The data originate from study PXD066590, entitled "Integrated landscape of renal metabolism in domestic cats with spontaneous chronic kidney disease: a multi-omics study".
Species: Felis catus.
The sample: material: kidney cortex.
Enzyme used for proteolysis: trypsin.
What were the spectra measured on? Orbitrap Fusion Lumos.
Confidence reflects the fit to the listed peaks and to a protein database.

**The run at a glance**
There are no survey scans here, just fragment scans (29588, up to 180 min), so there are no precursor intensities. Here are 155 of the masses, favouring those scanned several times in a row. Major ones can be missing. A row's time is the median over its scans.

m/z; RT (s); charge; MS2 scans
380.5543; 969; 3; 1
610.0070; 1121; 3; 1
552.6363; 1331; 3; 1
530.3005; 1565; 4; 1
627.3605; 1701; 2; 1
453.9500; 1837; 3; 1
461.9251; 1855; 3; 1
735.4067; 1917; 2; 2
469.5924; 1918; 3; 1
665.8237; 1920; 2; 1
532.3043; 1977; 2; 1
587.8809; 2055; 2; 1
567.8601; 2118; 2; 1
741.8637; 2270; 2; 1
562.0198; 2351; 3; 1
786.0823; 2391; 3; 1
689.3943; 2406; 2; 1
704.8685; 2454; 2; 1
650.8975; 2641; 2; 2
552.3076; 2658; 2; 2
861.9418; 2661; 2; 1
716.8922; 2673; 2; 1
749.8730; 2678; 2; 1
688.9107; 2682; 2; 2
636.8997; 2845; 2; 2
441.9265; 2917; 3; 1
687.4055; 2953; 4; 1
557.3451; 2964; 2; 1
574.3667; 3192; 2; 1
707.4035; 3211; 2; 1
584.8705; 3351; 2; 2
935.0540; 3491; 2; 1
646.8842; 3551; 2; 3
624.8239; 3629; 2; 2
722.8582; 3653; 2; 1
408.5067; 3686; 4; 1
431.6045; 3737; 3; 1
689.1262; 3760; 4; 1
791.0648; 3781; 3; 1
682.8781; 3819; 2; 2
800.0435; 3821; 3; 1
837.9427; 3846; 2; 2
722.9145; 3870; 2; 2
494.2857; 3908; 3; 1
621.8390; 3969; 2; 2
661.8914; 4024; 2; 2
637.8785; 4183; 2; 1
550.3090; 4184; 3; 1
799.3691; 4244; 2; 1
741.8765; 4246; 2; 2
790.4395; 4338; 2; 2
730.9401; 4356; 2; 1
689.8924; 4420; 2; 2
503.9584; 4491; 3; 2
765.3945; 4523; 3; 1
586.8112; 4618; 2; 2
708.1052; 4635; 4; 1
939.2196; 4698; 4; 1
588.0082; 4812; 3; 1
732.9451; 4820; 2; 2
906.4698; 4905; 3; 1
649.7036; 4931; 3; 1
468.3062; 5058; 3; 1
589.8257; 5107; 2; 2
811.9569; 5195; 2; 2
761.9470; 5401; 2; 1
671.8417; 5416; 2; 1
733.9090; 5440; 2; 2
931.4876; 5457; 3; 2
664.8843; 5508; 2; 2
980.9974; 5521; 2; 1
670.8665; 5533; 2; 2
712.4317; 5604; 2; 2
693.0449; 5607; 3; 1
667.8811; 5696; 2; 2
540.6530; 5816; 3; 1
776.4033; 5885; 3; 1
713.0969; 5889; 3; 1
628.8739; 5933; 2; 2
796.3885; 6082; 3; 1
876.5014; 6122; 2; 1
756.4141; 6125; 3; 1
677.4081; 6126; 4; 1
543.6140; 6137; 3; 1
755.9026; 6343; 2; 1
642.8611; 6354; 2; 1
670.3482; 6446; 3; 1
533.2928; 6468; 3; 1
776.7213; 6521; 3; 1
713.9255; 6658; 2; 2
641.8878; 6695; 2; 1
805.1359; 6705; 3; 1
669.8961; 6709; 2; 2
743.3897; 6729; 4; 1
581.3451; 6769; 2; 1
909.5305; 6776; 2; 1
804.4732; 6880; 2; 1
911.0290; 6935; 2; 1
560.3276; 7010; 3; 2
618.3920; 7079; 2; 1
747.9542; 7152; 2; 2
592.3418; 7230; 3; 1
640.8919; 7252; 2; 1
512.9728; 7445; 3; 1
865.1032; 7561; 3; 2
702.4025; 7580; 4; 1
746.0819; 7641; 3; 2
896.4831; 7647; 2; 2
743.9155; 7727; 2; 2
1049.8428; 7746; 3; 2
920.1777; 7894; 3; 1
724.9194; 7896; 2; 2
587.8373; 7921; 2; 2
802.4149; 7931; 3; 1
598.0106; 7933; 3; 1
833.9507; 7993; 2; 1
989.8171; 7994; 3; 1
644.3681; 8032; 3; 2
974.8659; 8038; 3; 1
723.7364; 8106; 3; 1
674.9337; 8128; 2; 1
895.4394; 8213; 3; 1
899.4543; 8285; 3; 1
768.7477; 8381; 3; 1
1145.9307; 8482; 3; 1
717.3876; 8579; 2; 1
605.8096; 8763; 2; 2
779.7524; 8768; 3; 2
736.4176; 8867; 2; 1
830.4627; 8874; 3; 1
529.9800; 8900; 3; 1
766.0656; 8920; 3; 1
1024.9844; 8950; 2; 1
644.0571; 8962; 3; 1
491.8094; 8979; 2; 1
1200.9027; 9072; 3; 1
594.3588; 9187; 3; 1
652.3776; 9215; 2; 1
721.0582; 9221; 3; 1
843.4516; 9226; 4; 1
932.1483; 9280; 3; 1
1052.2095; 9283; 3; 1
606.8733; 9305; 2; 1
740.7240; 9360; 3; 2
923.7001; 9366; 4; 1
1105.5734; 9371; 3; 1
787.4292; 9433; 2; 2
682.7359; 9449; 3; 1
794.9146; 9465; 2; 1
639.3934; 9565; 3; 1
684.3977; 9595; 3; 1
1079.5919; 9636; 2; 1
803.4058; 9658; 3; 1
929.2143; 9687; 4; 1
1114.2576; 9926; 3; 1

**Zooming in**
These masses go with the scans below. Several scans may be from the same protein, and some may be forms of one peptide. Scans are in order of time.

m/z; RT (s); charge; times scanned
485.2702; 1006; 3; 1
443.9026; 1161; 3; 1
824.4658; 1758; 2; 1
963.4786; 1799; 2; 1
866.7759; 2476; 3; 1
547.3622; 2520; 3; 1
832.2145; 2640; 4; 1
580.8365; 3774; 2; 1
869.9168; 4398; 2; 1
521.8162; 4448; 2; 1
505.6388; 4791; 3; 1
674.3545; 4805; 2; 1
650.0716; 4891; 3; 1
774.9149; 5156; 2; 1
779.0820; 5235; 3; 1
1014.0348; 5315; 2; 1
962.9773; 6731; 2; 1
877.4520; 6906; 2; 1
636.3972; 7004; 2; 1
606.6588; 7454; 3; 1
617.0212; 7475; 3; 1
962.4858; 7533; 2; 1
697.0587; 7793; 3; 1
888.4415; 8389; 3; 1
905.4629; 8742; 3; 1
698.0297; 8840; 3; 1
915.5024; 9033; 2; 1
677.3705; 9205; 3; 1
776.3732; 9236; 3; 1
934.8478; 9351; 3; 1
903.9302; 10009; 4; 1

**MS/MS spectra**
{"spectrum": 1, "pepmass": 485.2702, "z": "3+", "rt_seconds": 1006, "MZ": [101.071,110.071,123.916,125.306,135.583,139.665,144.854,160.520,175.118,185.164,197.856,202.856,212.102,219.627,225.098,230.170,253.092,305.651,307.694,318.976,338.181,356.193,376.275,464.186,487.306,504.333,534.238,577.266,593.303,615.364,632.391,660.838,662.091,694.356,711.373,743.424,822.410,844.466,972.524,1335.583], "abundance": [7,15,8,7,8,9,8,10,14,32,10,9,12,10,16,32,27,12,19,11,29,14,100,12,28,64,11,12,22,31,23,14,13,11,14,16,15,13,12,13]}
Potential peptides:
- VLDHQTQQQK[TMT6plex] [0.99]
From: Acyl-coenzyme A oxidase (ACOX2, A0ABI7YSE2)
Fragment ions:
imm Q	101.071
imm H	110.071
a2	185.164
DH-CO internal	225.098
intact tag	230.170
DH internal	253.092
y1	376.275
y2-NH3	487.306
y2	504.333
b5	593.303
y3-NH3	615.364
y3	632.391
b6	694.356
y4-NH3	743.424
b7	822.410
y5-NH3	844.466
y6-NH3	972.524

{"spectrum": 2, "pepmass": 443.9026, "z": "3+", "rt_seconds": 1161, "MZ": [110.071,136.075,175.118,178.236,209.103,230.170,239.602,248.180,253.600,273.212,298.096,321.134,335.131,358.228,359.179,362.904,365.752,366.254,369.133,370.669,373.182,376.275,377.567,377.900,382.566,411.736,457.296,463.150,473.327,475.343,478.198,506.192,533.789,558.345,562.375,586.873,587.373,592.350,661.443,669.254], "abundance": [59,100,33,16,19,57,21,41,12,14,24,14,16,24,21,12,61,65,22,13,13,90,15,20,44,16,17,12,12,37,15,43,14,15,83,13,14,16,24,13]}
Potential peptides:
- AHC[Carbamidomethyl]HYVSVK[TMT6plex] [0.99]
From: Acyl-coenzyme A oxidase (ACOX2, A0ABI7YSE2)
Fragment ions:
imm H	110.071
imm Y	136.075
b2	209.103
intact tag	230.170
b4^2+	253.600
HC[Carbamidomethyl] internal	298.096
b5^2+	335.131
b3	369.133
y1	376.275
y2	475.343
a4	478.198
b4	506.192
y3	562.375
y4	661.443
b5	669.254

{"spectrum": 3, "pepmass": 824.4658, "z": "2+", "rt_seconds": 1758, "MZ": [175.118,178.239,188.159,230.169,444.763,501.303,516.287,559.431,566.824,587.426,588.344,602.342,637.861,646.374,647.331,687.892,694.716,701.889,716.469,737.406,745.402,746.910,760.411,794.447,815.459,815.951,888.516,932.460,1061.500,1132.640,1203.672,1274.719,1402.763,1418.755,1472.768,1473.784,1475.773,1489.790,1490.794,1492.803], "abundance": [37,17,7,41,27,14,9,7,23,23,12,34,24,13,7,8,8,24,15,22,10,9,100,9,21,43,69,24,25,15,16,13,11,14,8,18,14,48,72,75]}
Potential peptides:
- [TMT6plex]-K[TMT6plex]EGDLMAAQAR [0.99]
From: Lamin A/C (LMNA, A0ABI7X8J7)
Fragment ions:
y1	175.118
intact tag	230.169
b5^2+	501.303
y5	516.287
a1	559.431
b6^2+	566.824
b1	587.426
b7^2+	602.342
b8^2+	637.861
y6	647.331
b9^2+	701.889
b2	716.469
b10^2+	737.406
y7	760.411
p-H2O^2+	815.459
p-NH3^2+	815.951
b4	888.516
y9	932.460
y10	1061.500
b6	1132.640
b7	1203.672
b8	1274.719
b9	1402.763

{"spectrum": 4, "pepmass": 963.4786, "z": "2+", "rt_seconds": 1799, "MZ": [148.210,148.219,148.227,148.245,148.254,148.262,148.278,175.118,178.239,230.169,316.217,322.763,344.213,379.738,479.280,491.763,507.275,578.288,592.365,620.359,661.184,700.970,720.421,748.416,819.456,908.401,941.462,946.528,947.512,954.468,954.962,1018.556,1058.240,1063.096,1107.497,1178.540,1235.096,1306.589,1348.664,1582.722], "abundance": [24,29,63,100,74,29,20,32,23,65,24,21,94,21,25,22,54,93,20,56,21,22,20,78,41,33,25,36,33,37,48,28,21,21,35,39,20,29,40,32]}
Potential peptides:
- [TMT6plex]-NYLQAQASQDSTSQR [0.99]
From: Acyl-coenzyme A oxidase (ACOX2, A0ABI7YSE2)
Fragment ions:
y1	175.118
intact tag	230.169
a1	316.217
b1	344.213
a2	479.280
b2	507.275
y5	578.288
a3	592.365
b3	620.359
a4	720.421
b4	748.416
b5	819.456
y8	908.401
b6	947.512
p-H2O^2+	954.468
p-NH3^2+	954.962
b7	1018.556
y10	1107.497
y11	1178.540
y12	1306.589
b10	1348.664

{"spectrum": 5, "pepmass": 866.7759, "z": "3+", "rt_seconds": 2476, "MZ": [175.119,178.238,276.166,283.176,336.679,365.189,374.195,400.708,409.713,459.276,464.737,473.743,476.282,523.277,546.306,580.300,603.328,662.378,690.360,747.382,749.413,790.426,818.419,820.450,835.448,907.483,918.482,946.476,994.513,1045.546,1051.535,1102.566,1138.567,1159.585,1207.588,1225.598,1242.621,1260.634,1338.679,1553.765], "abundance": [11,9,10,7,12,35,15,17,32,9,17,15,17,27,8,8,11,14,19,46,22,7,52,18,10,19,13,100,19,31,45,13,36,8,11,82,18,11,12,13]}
Potential peptides:
- [TMT6plex]-ASASGSGAQVGGTISSGSSASSVTVTR [0.99]
From: Lamin A/C (LMNA, A0ABI7X8J7)
Fragment ions:
y1	175.119
y2	276.166
b3	459.276
y4	476.282
b4	546.306
b5	603.328
y6	662.378
b6	690.360
b7	747.382
y7	749.413
a8	790.426
b8	818.419
y8	820.450
y9	907.483
a9	918.482
b9	946.476
y10	994.513
b10	1045.546
y11	1051.535
b11	1102.566
y12	1138.567
b12	1159.585
y13-H2O	1207.588
y13	1225.598
b13-H2O	1242.621
b13	1260.634
y14	1338.679
y17	1553.765

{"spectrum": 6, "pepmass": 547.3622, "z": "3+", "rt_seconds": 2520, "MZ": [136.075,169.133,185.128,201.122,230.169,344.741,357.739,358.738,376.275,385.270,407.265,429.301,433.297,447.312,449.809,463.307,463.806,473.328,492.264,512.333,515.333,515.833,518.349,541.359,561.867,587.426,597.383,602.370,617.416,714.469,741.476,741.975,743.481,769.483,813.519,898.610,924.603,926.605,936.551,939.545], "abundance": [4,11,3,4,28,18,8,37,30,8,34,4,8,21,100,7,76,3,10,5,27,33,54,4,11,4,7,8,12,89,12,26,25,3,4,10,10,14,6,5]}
Potential peptides:
- [TMT6plex]-K[TMT6plex]EPIPVAAK[TMT6plex] [0.99]
From: peptide-methionine (S)-S-oxide reductase (MSRA, A0ABI7ZFZ3)
Fragment ions:
intact tag	230.169
y5^2+	357.739
b2^2+	358.738
y1	376.275
b3^2+	407.265
y2-H2O	429.301
y2	447.312
b4^2+	463.806
b5^2+	512.333
y3	518.349
p-H2O^3+	541.359
b6^2+	561.867
b1	587.426
b7^2+	597.383
y4	617.416
y5	714.469
b3	813.519
a4	898.610
y7	924.603
b4	926.605

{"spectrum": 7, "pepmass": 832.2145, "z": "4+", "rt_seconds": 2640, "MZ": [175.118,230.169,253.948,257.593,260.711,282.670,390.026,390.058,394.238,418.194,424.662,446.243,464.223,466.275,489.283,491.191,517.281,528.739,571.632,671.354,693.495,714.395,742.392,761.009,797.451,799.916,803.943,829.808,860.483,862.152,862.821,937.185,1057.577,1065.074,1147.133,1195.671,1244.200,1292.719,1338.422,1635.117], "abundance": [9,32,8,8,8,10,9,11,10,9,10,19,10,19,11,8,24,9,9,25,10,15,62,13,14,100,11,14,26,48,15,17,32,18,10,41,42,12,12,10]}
Potential peptides:
- [TMT6plex]-SEAPGAPPPSEK[TMT6plex]PVGELGSQEK[TMT6plex]PPPR [0.90]
From: RCSD domain containing 1 (RCSD1, A0ABI7WGC5)
Fragment ions:
y1	175.118
intact tag	230.169
b2	446.243
y4	466.275
a3	489.283
b3	517.281
b5	671.354
a6	714.395
b6	742.392
y18^3+	797.451
b12^2+	803.943
y19^3+	829.808
y14^2+	860.483
y20^3+	862.152
y23^3+	937.185
y18^2+	1195.671
y19^2+	1244.200
y20^2+	1292.719

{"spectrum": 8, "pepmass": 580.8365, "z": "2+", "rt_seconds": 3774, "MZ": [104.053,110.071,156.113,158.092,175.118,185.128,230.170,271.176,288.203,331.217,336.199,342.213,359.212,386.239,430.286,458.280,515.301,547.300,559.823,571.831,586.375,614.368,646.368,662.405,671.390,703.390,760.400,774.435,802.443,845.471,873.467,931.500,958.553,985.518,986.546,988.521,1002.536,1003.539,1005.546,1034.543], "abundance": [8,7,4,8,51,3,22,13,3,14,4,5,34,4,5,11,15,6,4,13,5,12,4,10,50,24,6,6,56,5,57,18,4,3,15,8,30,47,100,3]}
Potential peptides:
- [TMT6plex]-EVGVGMALR [0.99]
From: Fatty acid binding protein 5 (A0ABI7W789)
Fragment ions:
imm M	104.053
y1-NH3	158.092
y1	175.118
AL internal	185.128
intact tag	230.170
y2-NH3	271.176
y2	288.203
a1	331.217
y3-NH3	342.213
b1	359.212
a2	430.286
b2	458.280
b3	515.301
y5	547.300
p-H2O^2+	571.831
a4	586.375
b4	614.368
y6	646.368
b5	671.390
y7	703.390
a7	845.471
b7	873.467
a8	958.553
b8	986.546

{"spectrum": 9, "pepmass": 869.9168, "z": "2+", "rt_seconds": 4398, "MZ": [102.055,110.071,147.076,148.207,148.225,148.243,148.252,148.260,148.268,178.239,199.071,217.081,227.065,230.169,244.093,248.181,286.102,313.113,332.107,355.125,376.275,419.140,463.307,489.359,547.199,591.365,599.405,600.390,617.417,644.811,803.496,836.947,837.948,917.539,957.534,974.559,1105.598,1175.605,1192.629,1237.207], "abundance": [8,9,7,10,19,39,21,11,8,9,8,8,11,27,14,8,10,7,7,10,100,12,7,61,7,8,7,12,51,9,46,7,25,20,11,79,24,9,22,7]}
Potential peptides:
- SSEDQSMGNWQIK[TMT6plex] [0.98]
From: Lamin A/C (LMNA, A0ABI7X8J7)
Fragment ions:
imm E	102.055
a2	147.076
SE-H2O internal	199.071
SE internal	217.081
intact tag	230.169
DQ internal	244.093
b3-H2O	286.102
SED internal	332.107
y1	376.275
b4	419.140
y2	489.359
b5	547.199
y3-H2O	599.405
y3-NH3	600.390
y3	617.417
y4	803.496
y5	917.539
y6-NH3	957.534
y6	974.559
y7	1105.598
y8-NH3	1175.605
y8	1192.629

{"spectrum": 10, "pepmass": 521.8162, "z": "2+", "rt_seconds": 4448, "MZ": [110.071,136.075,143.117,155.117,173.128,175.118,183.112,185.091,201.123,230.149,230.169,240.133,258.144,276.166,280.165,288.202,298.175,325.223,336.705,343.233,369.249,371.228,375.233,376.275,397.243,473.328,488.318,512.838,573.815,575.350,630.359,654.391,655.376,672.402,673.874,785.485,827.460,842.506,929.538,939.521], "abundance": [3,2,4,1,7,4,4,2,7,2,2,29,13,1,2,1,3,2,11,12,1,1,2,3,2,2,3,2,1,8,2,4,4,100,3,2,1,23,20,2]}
Potential peptides:
- LSGLPSLVTR [0.99]
From: Acyl-coenzyme A oxidase (ACOX2, A0ABI7YSE2)
Fragment ions:
a2	173.128
y1	175.118
b2-H2O	183.112
PS internal	185.091
b2	201.123
a3	230.149
b3-H2O	240.133
b3	258.144
y2	276.166
LPS-H2O internal	280.165
LPS internal	298.175
y6^2+	336.705
a4	343.233
b4	371.228
y3	375.233
PSLV internal	397.243
y4	488.318
y5	575.350
y6-H2O	654.391
y6-NH3	655.376
y6	672.402
y7	785.485
y8	842.506
y9	929.538

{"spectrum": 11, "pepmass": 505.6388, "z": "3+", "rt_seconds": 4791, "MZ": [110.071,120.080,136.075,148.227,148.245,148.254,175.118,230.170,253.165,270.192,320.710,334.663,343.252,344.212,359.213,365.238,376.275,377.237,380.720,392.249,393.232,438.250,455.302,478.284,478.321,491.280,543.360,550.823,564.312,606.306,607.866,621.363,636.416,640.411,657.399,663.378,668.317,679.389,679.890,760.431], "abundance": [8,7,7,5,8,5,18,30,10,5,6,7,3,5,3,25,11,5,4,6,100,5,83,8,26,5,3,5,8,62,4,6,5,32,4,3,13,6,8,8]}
Potential peptides:
- [TMT6plex]-NFDLRPGVIVR [0.99]
From: S-adenosylmethionine synthase (MAT2A, A0ABI7W138)
Fragment ions:
imm F	120.080
y1	175.118
intact tag	230.170
LR internal	270.192
y6^2+	320.710
b1	344.212
b5^2+	438.250
y8^2+	455.302
b2	491.280
y5	543.360
b3	606.306
b9^2+	621.363
y6	640.411

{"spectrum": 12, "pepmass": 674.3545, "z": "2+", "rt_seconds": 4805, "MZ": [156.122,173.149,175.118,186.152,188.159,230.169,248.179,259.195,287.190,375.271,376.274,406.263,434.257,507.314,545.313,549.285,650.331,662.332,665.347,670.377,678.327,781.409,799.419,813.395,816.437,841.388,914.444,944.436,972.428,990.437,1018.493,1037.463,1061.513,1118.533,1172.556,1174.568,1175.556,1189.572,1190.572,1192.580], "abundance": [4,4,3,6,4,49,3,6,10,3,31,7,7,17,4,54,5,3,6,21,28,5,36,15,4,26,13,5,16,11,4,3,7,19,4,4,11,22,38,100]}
Potential peptides:
- [TMT6plex]-GFDEYMK[TMT6plex] [0.99]
From: Fatty acid binding protein 5 (A0ABI7W789)
Fragment ions:
intact tag	230.169
a1	259.195
b1	287.190
y1	376.274
a2	406.263
b2	434.257
y2	507.314
b3	549.285
a4	650.331
p-H2O^2+	665.347
y3	670.377
b4	678.327
y4-H2O	781.409
y4	799.419
a5	813.395
b5	841.388
y5	914.444
a6	944.436
b6	972.428
y6	1061.513

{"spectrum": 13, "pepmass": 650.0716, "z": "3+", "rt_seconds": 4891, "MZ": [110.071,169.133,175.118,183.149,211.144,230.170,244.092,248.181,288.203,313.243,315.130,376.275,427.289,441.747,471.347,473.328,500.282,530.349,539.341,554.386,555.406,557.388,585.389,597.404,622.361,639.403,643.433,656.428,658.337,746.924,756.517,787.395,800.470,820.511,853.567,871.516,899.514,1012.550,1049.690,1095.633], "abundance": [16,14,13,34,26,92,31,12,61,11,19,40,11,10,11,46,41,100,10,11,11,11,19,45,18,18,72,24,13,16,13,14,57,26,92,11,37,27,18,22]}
Potential peptides:
- NEANLK[TMT6plex]PVPIIGPK[TMT6plex] [0.99]
From: Saccharopine dehydrogenase-like oxidoreductase (SCCPDH, A0ABI7WRZ7)
Fragment ions:
PI-CO internal	183.149
PI internal	211.144
intact tag	230.170
b2	244.092
b3	315.130
y1	376.275
y6^2+	427.289
b6-NH3^2+	441.747
LK[TMT6plex] internal	471.347
y2	473.328
y3	530.349
K[TMT6plex]PV internal	554.386
NLK[TMT6plex] internal	585.389
y4	643.433
ANLK[TMT6plex] internal	656.428
y5	756.517
y6	853.567
a6	871.516
b6	899.514
y8	1049.690
b8	1095.633

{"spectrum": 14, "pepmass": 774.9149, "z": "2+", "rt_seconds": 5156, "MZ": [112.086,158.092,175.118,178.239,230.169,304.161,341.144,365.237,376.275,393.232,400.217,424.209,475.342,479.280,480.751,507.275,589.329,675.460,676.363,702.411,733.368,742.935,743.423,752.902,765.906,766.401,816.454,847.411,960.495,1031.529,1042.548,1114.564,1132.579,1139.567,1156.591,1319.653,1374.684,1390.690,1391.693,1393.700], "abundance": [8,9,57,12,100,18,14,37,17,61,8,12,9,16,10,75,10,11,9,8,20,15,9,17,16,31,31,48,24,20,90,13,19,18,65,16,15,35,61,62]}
Potential peptides:
- [TMT6plex]-YNPENLATLER [0.99]
From: Eukaryotic translation initiation factor 3 subunit K (EIF3K, A0ABI8AC69)
Fragment ions:
imm R-NH3	112.086
y1-NH3	158.092
y1	175.118
intact tag	230.169
y2	304.161
NPE internal	341.144
a1	365.237
b1	393.232
y3-NH3	400.217
a2	479.280
b2	507.275
y5	589.329
y6	702.411
b4	733.368
p-H2O^2+	765.906
p-NH3^2+	766.401
y7	816.454
b5	847.411
b6	960.495
b7	1031.529
y9	1042.548
b8-H2O	1114.564
b8	1132.579
y10-NH3	1139.567
y10	1156.591

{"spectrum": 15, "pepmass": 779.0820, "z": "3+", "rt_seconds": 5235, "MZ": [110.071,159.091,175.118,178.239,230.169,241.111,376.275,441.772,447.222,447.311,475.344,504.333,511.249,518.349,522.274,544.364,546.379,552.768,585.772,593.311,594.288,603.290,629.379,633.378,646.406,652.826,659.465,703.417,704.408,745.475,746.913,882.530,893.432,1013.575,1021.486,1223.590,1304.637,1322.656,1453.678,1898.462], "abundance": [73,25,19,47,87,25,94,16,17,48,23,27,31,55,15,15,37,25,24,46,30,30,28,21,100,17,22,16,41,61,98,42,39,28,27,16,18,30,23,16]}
Potential peptides:
- [TMT6plex]-YEAWNQTTVMHVQAAK[TMT6plex] [0.99]
From: Acyl-coenzyme A oxidase (ACOX2, A0ABI7YSE2)
Fragment ions:
imm H	110.071
imm W	159.091
intact tag	230.169
y1	376.275
y6^2+	441.772
y2	447.311
y3	518.349
b2	522.274
b3	593.311
y4-NH3	629.379
y4	646.406
y5	745.475
y6	882.530
b5	893.432
y7	1013.575
b6	1021.486
b8	1223.590
b9-H2O	1304.637
b9	1322.656

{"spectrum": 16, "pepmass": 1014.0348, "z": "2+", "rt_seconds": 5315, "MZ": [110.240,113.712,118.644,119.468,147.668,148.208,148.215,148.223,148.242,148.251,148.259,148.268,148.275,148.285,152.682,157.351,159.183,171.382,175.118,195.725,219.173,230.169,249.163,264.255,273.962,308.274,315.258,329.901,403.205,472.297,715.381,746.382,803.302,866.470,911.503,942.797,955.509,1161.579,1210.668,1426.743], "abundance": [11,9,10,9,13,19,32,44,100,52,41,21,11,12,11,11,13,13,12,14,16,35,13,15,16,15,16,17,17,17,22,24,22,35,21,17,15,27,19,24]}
Potential peptides:
- [TMT6plex]-LEEGGPVYSPPPEATVR [0.90]
From: Mitochondrial proton/calcium exchanger protein (LETM1, A0ABI7YK53)
Fragment ions:
y1	175.118
intact tag	230.169
a1	315.258
b2	472.297
b5	715.381
y8	866.470
b7	911.503
y14	1426.743

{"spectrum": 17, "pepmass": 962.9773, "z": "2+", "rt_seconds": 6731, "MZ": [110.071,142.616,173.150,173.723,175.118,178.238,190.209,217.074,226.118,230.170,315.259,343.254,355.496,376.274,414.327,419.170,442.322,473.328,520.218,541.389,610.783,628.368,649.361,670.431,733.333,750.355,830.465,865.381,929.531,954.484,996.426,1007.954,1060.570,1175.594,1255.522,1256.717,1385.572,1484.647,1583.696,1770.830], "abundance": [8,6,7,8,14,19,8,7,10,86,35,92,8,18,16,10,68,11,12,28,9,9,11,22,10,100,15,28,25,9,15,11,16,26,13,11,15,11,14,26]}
Potential peptides:
- [TMT6plex]-LVVEC[Carbamidomethyl]VMN[Deamidated]NVTC[Carbamidomethyl]TR [0.99]
From: Fatty acid binding protein 5 (A0ABI7W789)
Fragment ions:
y1	175.118
intact tag	230.170
a1	315.259
b1	343.254
a2	414.327
y3-NH3	419.170
b2	442.322
y4-NH3	520.218
b3	541.389
b4	670.431
y6-NH3	733.333
y6	750.355
b5	830.465
y7	865.381
b6	929.531
y8	996.426
b7	1060.570
b8	1175.594
y10	1255.522

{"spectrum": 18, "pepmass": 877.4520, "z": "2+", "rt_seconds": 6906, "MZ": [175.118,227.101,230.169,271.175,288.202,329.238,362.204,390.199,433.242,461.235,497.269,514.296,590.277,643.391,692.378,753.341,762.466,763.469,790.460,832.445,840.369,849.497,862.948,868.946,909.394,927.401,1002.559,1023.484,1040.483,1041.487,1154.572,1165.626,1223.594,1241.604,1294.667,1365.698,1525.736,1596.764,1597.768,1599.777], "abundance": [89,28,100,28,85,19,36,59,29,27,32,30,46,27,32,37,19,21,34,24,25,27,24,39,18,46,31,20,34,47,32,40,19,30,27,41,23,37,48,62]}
Potential peptides:
- [TMT6plex]-C[Carbamidomethyl]AEYSSLLSPELR [0.99]
From: ADP-ribosyl cyclase/cyclic ADP-ribose hydrolase (BST1, A0ABI7YJ19)
Fragment ions:
y1	175.118
PE internal	227.101
intact tag	230.169
y2-NH3	271.175
y2	288.202
a1	362.204
b1	390.199
a2	433.242
b2	461.235
y4-NH3	497.269
y4	514.296
b3	590.277
b4	753.341
b5	840.369
b6-H2O	909.394
b6	927.401
b7	1040.483

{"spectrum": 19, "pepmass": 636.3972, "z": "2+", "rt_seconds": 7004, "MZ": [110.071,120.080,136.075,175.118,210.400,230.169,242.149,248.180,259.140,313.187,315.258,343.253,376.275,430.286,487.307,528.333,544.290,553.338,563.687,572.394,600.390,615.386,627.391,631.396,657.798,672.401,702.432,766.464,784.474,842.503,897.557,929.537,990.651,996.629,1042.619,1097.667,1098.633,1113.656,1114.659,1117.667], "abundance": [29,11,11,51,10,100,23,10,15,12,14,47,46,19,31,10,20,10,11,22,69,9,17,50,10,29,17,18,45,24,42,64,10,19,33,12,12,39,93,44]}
Relative to scan 10, the neutral mass is about 229.16 Da heavier. Shared peaks include that scan's y1, y6, y8 and y9. Moved by the same mass: scan 10's b2 to 430.286, b3 to 487.307, b4 to 600.390.
Potential peptides:
- [TMT6plex]-LSGLPSLVTR [0.99]
From: Acyl-coenzyme A oxidase (ACOX2, A0ABI7YSE2)
Fragment ions:
y1	175.118
intact tag	230.169
y2-NH3	259.140
a1	315.258
b1	343.253
b2	430.286
b3	487.307
a4	572.394
b4	600.390
p-H2O^2+	627.391
y6	672.401
b6-H2O	766.464
b6	784.474
y8	842.503
b7	897.557
y9	929.537
b8	996.629
b9	1097.667

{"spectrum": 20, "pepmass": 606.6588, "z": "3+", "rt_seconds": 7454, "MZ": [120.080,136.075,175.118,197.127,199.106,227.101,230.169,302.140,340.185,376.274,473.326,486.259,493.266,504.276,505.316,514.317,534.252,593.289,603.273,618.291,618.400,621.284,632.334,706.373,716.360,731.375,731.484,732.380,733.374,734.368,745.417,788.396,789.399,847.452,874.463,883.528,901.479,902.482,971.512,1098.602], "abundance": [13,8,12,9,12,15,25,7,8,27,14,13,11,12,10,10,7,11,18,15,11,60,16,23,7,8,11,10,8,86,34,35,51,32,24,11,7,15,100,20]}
Potential peptides:
- [TMT6plex]-SC[Carbamidomethyl]GSLLPELQLSER [0.99]
From: PROP1-like PPR domain-containing protein (LRPPRC, A0ABI7XU63)
Fragment ions:
y1	175.118
PE-CO internal	199.106
PE internal	227.101
intact tag	230.169
LPE internal	340.185
y8^2+	486.259
y4	504.276
b3	534.252
a4	593.289
b4-H2O	603.273
b4	621.284
y5	632.334
a5	706.373
b5-H2O	716.360
b5	734.368
y6	745.417
b6	847.452
y7	874.463
y8	971.512

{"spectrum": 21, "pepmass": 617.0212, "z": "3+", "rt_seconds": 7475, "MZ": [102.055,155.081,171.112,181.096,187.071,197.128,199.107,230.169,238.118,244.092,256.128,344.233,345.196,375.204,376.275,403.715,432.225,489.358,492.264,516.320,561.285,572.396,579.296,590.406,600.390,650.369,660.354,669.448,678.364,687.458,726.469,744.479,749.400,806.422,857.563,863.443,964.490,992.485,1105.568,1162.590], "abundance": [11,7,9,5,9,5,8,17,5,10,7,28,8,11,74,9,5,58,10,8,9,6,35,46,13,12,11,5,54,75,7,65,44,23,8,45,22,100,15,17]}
Potential peptides:
- [TMT6plex]-DFSVAGGELGPTLK[TMT6plex] [0.99]
From: Long-chain-fatty-acid--CoA ligase ACSBG1 (ACSBG1, A0ABI7Z3X1)
Fragment ions:
imm E	102.055
GP internal	155.081
VA internal	171.112
PT-H2O internal	181.096
GE internal	187.071
PT internal	199.107
intact tag	230.169
GPT-H2O internal	238.118
GGE internal	244.092
GPT internal	256.128
y4^2+	344.233
b1	345.196
y1	376.275
y2	489.358
b2	492.264
b3-H2O	561.285
y3-H2O	572.396
b3	579.296
y3	590.406
a4	650.369
b4-H2O	660.354
y4-H2O	669.448
b4	678.364
y4	687.458
y5-H2O	726.469
y5	744.479
b5	749.400
b6	806.422
y6	857.563
b7	863.443
a8	964.490
b8	992.485
b9	1105.568
b10	1162.590

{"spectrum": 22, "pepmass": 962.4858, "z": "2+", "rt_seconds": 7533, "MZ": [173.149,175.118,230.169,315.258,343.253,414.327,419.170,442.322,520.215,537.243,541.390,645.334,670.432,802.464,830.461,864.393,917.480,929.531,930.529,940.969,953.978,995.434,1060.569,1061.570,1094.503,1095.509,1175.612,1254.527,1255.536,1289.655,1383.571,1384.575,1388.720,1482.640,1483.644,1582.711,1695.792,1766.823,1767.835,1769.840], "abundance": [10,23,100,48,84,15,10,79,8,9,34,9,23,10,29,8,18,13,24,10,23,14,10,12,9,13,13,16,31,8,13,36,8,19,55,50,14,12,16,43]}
Compared with scan 17, this peptide measures about 0.98 Da lighter. Shared peaks include scan 17's b1, b2, b3, b4, b5, b6, b7 and y1. Moved by the same mass: that scan's y7 to 864.393, y8 to 995.434, y10 to 1254.527.
Potential peptides:
- [TMT6plex]-LVVEC[Carbamidomethyl]VMNNVTC[Carbamidomethyl]TR [0.99]
From: Fatty acid binding protein 5 (A0ABI7W789)
Fragment ions:
y1	175.118
intact tag	230.169
a1	315.258
b1	343.253
a2	414.327
y3-NH3	419.170
b2	442.322
y4-NH3	520.215
y4	537.243
b3	541.390
b4	670.432
a5	802.464
b5	830.461
y7	864.393
b6	929.531
p-NH3^2+	953.978
y8	995.434
b7	1060.569
b7 M+1	1061.570
y9	1094.503
y10	1254.527
y11	1383.571
y12	1482.640

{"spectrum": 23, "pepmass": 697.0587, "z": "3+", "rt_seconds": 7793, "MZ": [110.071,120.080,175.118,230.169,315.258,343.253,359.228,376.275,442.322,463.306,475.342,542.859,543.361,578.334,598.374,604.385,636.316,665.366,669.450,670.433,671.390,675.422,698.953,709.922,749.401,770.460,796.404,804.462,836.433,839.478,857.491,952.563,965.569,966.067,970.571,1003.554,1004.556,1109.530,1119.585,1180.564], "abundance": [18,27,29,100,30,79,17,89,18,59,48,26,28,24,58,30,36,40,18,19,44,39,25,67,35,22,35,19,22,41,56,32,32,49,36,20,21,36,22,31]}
Potential peptides:
- [TMT6plex]-IQAEVSLPSMEAEVK[TMT6plex] [0.99]
From: PDZ domain-containing protein (ALPK3, A0ABI7XKR1)
Fragment ions:
intact tag	230.169
a1	315.258
b1	343.253
y1	376.275
y2	475.342
y3	604.385
b4	671.390
y4	675.422
b5	770.460
y5	804.462
b6-H2O	839.478
b6	857.491
b7-H2O	952.563
b7	970.571
y8	1119.585

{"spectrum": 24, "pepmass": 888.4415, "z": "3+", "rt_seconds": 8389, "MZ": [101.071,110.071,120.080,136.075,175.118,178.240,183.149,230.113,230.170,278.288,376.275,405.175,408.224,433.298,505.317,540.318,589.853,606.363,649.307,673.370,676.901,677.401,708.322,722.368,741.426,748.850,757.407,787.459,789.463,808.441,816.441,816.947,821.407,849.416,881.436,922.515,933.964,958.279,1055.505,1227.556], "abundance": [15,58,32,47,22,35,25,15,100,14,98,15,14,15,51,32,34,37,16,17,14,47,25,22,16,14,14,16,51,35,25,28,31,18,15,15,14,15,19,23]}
Potential peptides:
- [TMT6plex]-M[Oxidation]MAEIYAN[Deamidated]GPISC[Carbamidomethyl]GIMATEK[TMT6plex] via the M+1 peak [0.90]
From: cathepsin X (CTSZ, A0ABI7WAH0)
Fragment ions:
imm Y	136.075
intact tag	230.170
y1	376.275
y2	505.317
y3	606.363
y4	677.401
b4	708.322
b5-CH4SO	757.407
y5	808.441
b5	821.407
b7	1055.505
b9	1227.556

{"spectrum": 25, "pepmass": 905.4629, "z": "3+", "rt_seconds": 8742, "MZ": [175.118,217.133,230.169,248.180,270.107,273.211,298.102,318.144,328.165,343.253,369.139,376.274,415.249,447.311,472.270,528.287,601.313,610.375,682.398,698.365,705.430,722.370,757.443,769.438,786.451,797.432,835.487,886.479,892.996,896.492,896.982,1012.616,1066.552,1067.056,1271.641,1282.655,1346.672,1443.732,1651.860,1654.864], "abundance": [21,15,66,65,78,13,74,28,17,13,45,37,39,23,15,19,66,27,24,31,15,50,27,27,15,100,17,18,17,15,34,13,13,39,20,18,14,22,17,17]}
Potential peptides:
- [TMT6plex]-NAGEPVPFTEPPESFEFYAK[TMT6plex] [0.99]
From: PROP1-like PPR domain-containing protein (LRPPRC, A0ABI7XU63)
Fragment ions:
intact tag	230.169
y1	376.274
b2	415.249
y2	447.311
b3	472.270
b4	601.313
y3	610.375
b5	698.365
y10^2+	722.370
y4	757.443
a6	769.438
b6	797.432
y5	886.479
b10	1271.641
y9	1346.672
y10	1443.732

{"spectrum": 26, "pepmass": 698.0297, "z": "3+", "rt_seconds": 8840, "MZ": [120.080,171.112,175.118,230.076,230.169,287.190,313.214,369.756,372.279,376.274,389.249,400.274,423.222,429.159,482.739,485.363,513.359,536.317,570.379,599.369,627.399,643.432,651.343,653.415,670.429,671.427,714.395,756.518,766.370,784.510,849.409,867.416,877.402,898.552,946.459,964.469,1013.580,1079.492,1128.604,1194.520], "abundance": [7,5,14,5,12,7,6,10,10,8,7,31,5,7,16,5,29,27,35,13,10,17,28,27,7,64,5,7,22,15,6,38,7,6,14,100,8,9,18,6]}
Potential peptides:
- [TMT6plex]-GLLGTLNDDPTDDFTLR [0.99]
From: Sushi domain containing 2 (SUSD2, A0ABI7ZJR8)
Fragment ions:
imm F	120.080
LG internal	171.112
y1	175.118
ND internal	230.076
intact tag	230.169
b1	287.190
a2	372.279
y3	389.249
b2	400.274
DDPT internal	429.159
y8^2+	482.739
a3	485.363
b3	513.359
y4	536.317
b4	570.379
a5	643.432
y5	651.343
b5-H2O	653.415
b5	671.427
a6	756.518
y6	766.370
b6	784.510
y7-H2O	849.409
y7	867.416
b7	898.552
y8-H2O	946.459
y8	964.469
b8	1013.580
y9	1079.492
b9	1128.604
y10	1194.520

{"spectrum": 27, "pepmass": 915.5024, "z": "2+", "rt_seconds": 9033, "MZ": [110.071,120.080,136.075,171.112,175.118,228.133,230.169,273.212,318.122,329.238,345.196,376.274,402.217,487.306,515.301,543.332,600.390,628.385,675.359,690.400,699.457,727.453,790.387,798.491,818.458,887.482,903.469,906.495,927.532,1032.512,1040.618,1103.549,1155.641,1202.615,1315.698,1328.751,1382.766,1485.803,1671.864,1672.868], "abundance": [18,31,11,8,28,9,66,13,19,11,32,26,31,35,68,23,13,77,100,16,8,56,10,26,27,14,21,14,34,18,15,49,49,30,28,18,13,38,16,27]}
Potential peptides:
- [TMT6plex]-DGLLVAELDLNLC[Carbamidomethyl]R [0.99]
From: CN hydrolase domain-containing protein (UPB1, A0ABI8A9B9)
Fragment ions:
GL internal	171.112
y1	175.118
LN internal	228.133
intact tag	230.169
y2-NH3	318.122
b1	345.196
b2	402.217
a3	487.306
b3	515.301
a4	600.390
b4	628.385
y5	675.359
a5	699.457
b5	727.453
y6	790.387
b6	798.491
y7	903.469
p-H2O^2+	906.495
b7	927.532
y8	1032.512
b8	1040.618
y9	1103.549
b9	1155.641
y10	1202.615
y11	1315.698
b11	1382.766
y13	1485.803

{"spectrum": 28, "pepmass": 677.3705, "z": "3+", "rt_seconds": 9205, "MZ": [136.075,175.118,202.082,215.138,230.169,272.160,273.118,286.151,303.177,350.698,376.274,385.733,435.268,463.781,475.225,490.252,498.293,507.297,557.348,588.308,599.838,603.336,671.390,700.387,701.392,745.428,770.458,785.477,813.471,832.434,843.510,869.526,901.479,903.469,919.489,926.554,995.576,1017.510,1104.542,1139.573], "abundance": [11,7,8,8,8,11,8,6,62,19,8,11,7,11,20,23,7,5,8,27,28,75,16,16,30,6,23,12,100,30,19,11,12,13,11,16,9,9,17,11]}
Potential peptides:
- [TMT6plex]-MELPIISNAMLIGDQR [0.99]
From: Long-chain-fatty-acid--CoA ligase ACSBG1 (ACSBG1, A0ABI7Z3X1)
Fragment ions:
y1	175.118
SN internal	202.082
intact tag	230.169
SNA internal	273.118
y2-NH3	286.151
y2	303.177
y4	475.225
b2	490.252
y5	588.308
b3	603.336
b4	700.387
y6	701.392
a5	785.477
b5	813.471
y7	832.434
y8	903.469
b6	926.554
b7-H2O	995.576
y9	1017.510
y10	1104.542

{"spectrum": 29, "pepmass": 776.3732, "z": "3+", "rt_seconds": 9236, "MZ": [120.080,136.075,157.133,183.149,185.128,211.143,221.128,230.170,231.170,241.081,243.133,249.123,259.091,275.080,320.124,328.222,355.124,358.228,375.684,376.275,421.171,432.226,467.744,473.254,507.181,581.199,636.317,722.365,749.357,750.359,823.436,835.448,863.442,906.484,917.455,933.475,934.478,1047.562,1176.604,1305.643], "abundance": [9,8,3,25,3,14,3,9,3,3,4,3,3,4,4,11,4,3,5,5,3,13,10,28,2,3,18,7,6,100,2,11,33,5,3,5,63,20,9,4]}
Potential peptides:
- [TMT6plex]-GADYNLAIEENC[Carbamidomethyl]TFGDPIV [0.99]
From: cathepsin X (CTSZ, A0ABI7WAH0)
Fragment ions:
imm F	120.080
imm Y	136.075
LA-CO internal	157.133
PI-CO internal	183.149
LA internal	185.128
PI internal	211.143
TF-CO internal	221.128
intact tag	230.170
y2	231.170
EE-H2O internal	241.081
IE internal	243.133
TF internal	249.123
EE internal	259.091
NC[Carbamidomethyl] internal	275.080
FGD internal	320.124
y3	328.222
b2	358.228
TFGD internal	421.171
b3	473.254
b4	636.317
a5	722.365
b5	750.359
a6	835.448
b6	863.442
a7	906.484
b7-NH3	917.455
b7	934.478
b8	1047.562
b9	1176.604
b10	1305.643

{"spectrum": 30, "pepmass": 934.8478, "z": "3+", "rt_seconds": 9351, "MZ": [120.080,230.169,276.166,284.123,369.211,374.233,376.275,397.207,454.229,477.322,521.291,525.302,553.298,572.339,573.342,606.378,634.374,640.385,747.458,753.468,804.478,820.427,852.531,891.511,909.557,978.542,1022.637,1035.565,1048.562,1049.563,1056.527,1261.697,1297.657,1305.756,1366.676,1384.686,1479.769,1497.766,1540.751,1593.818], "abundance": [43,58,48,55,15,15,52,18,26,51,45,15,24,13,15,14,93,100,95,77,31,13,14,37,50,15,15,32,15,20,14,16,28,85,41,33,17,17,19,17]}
Potential peptides:
- [TMT6plex]-GAYIIGSSGFDSIPADLGVIYTK[TMT6plex] [0.99]
From: Saccharopine dehydrogenase-like oxidoreductase (SCCPDH, A0ABI7WRZ7)
Fragment ions:
imm F	120.080
intact tag	230.169
PAD internal	284.123
SIPA internal	369.211
y1	376.275
IPAD internal	397.207
PADLG internal	454.229
y2	477.322
b3	521.291
PADLGV internal	553.298
a4	606.378
b4	634.374
y3	640.385
b5	747.458
y4	753.468
b6	804.478
y5	852.531
b7	891.511
y6	909.557
b8	978.542
y7	1022.637
b9	1035.565
b11	1297.657
y10	1305.756
b12-H2O	1366.676
b12	1384.686
b13-H2O	1479.769
b13	1497.766

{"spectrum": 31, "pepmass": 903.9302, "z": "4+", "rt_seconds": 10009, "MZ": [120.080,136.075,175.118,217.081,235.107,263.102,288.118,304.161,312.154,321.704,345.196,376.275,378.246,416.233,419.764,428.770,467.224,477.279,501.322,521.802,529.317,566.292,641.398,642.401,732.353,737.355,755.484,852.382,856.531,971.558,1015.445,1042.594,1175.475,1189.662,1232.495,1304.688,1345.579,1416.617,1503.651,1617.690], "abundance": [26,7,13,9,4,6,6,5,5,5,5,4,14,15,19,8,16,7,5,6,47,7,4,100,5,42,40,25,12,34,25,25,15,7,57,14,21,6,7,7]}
Potential peptides:
- [TMT6plex]-DAILLTDAFDFTDQSLNSALGC[Carbamidomethyl]YDGNVYER [0.99]
From: Acyl-coenzyme A oxidase (ACOX2, A0ABI7YSE2)
Fragment ions:
imm F	120.080
imm Y	136.075
y1	175.118
TD internal	217.081
FD-CO internal	235.107
FD internal	263.102
TDA internal	288.118
y2	304.161
b1	345.196
b2	416.233
y3	467.224
a3	501.322
b3	529.317
y4	566.292
b4	642.401
y6	737.355
b5	755.484
y7	852.382
b6	856.531
b7	971.558
y8	1015.445
b8	1042.594
y9	1175.475
b9	1189.662
y10	1232.495
b10	1304.688
y11	1345.579
y12	1416.617
y13	1503.651
y14	1617.690

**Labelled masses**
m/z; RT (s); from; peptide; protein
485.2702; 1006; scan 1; VLDHQTQQQK[TMT6plex]; ACOX2
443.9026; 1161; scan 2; AHC[Carbamidomethyl]HYVSVK[TMT6plex]; ACOX2
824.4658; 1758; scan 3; [TMT6plex]-K[TMT6plex]EGDLMAAQAR; LMNA
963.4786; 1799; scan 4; [TMT6plex]-NYLQAQASQDSTSQR; ACOX2
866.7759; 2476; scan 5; [TMT6plex]-ASASGSGAQVGGTISSGSSASSVTVTR; LMNA
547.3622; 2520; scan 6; [TMT6plex]-K[TMT6plex]EPIPVAAK[TMT6plex]; MSRA
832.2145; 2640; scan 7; [TMT6plex]-SEAPGAPPPSEK[TMT6plex]PVGELGSQEK[TMT6plex]PPPR; RCSD1
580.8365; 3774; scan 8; [TMT6plex]-EVGVGMALR; Fatty acid binding protein 5 (A0ABI7W789)
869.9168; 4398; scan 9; SSEDQSMGNWQIK[TMT6plex]; LMNA
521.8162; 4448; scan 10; LSGLPSLVTR; ACOX2
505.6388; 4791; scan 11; [TMT6plex]-NFDLRPGVIVR; MAT2A
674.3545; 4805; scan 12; [TMT6plex]-GFDEYMK[TMT6plex]; Fatty acid binding protein 5 (A0ABI7W789)
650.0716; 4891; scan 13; NEANLK[TMT6plex]PVPIIGPK[TMT6plex]; SCCPDH
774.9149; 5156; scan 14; [TMT6plex]-YNPENLATLER; EIF3K
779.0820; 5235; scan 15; [TMT6plex]-YEAWNQTTVMHVQAAK[TMT6plex]; ACOX2
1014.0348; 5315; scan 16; [TMT6plex]-LEEGGPVYSPPPEATVR; LETM1
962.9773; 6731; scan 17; [TMT6plex]-LVVEC[Carbamidomethyl]VMN[Deamidated]NVTC[Carbamidomethyl]TR; Fatty acid binding protein 5 (A0ABI7W789)
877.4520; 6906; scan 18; [TMT6plex]-C[Carbamidomethyl]AEYSSLLSPELR; BST1
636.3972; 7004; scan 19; [TMT6plex]-LSGLPSLVTR; ACOX2
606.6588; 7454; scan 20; [TMT6plex]-SC[Carbamidomethyl]GSLLPELQLSER; LRPPRC
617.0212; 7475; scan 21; [TMT6plex]-DFSVAGGELGPTLK[TMT6plex]; ACSBG1
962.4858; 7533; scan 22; [TMT6plex]-LVVEC[Carbamidomethyl]VMNNVTC[Carbamidomethyl]TR; Fatty acid binding protein 5 (A0ABI7W789)
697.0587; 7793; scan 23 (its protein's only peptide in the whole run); [TMT6plex]-IQAEVSLPSMEAEVK[TMT6plex]; ALPK3 (rests on one peptide)
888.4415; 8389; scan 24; [TMT6plex]-M[Oxidation]MAEIYAN[Deamidated]GPISC[Carbamidomethyl]GIMATEK[TMT6plex] via the M+1 peak; CTSZ
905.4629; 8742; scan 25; [TMT6plex]-NAGEPVPFTEPPESFEFYAK[TMT6plex]; LRPPRC
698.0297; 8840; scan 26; [TMT6plex]-GLLGTLNDDPTDDFTLR; SUSD2
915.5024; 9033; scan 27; [TMT6plex]-DGLLVAELDLNLC[Carbamidomethyl]R; UPB1
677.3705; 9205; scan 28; [TMT6plex]-MELPIISNAMLIGDQR; ACSBG1
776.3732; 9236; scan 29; [TMT6plex]-GADYNLAIEENC[Carbamidomethyl]TFGDPIV; CTSZ
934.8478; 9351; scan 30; [TMT6plex]-GAYIIGSSGFDSIPADLGVIYTK[TMT6plex]; SCCPDH
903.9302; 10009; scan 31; [TMT6plex]-DAILLTDAFDFTDQSLNSALGC[Carbamidomethyl]YDGNVYER; ACOX2

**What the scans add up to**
- Scans 1, 2, 4, 10, 15, 19 and 31: 6 peptides of Acyl-coenzyme A oxidase (ACOX2, A0ABI7YSE2). These scans cover residues 337-346, 420-429, 454-468, 529-553 and 619-648 of its 681 residues.
- Scans 3, 5 and 9: 3 peptides of Lamin A/C (LMNA, A0ABI7X8J7). These scans cover residues 123-133, 458-470 and 568-594 of its 634 residues.
- Scans 8, 12, 17 and 22: 3 peptides of Fatty acid binding protein 5 (A0ABI7W789). These scans cover residues 213-228 and 311-324 of its 330 residues.
- Scans 13 and 30: 2 peptides of Saccharopine dehydrogenase-like oxidoreductase (SCCPDH, A0ABI7WRZ7). These scans cover residues 145-167 and 215-228 of its 443 residues.
- Scans 20 and 25: 2 peptides of PROP1-like PPR domain-containing protein (LRPPRC, A0ABI7XU63). These scans cover residues 129-142 and 1375-1394 of its 1404 residues.
- Scans 21 and 28: 2 peptides of Long-chain-fatty-acid--CoA ligase ACSBG1 (ACSBG1, A0ABI7Z3X1). These scans cover residues 657-672 and 756-769 of its 792 residues.
- Scans 24 and 29: 2 peptides of cathepsin X (CTSZ, A0ABI7WAH0). These scans cover residues 257-276 and 340-358 of its 358 residues.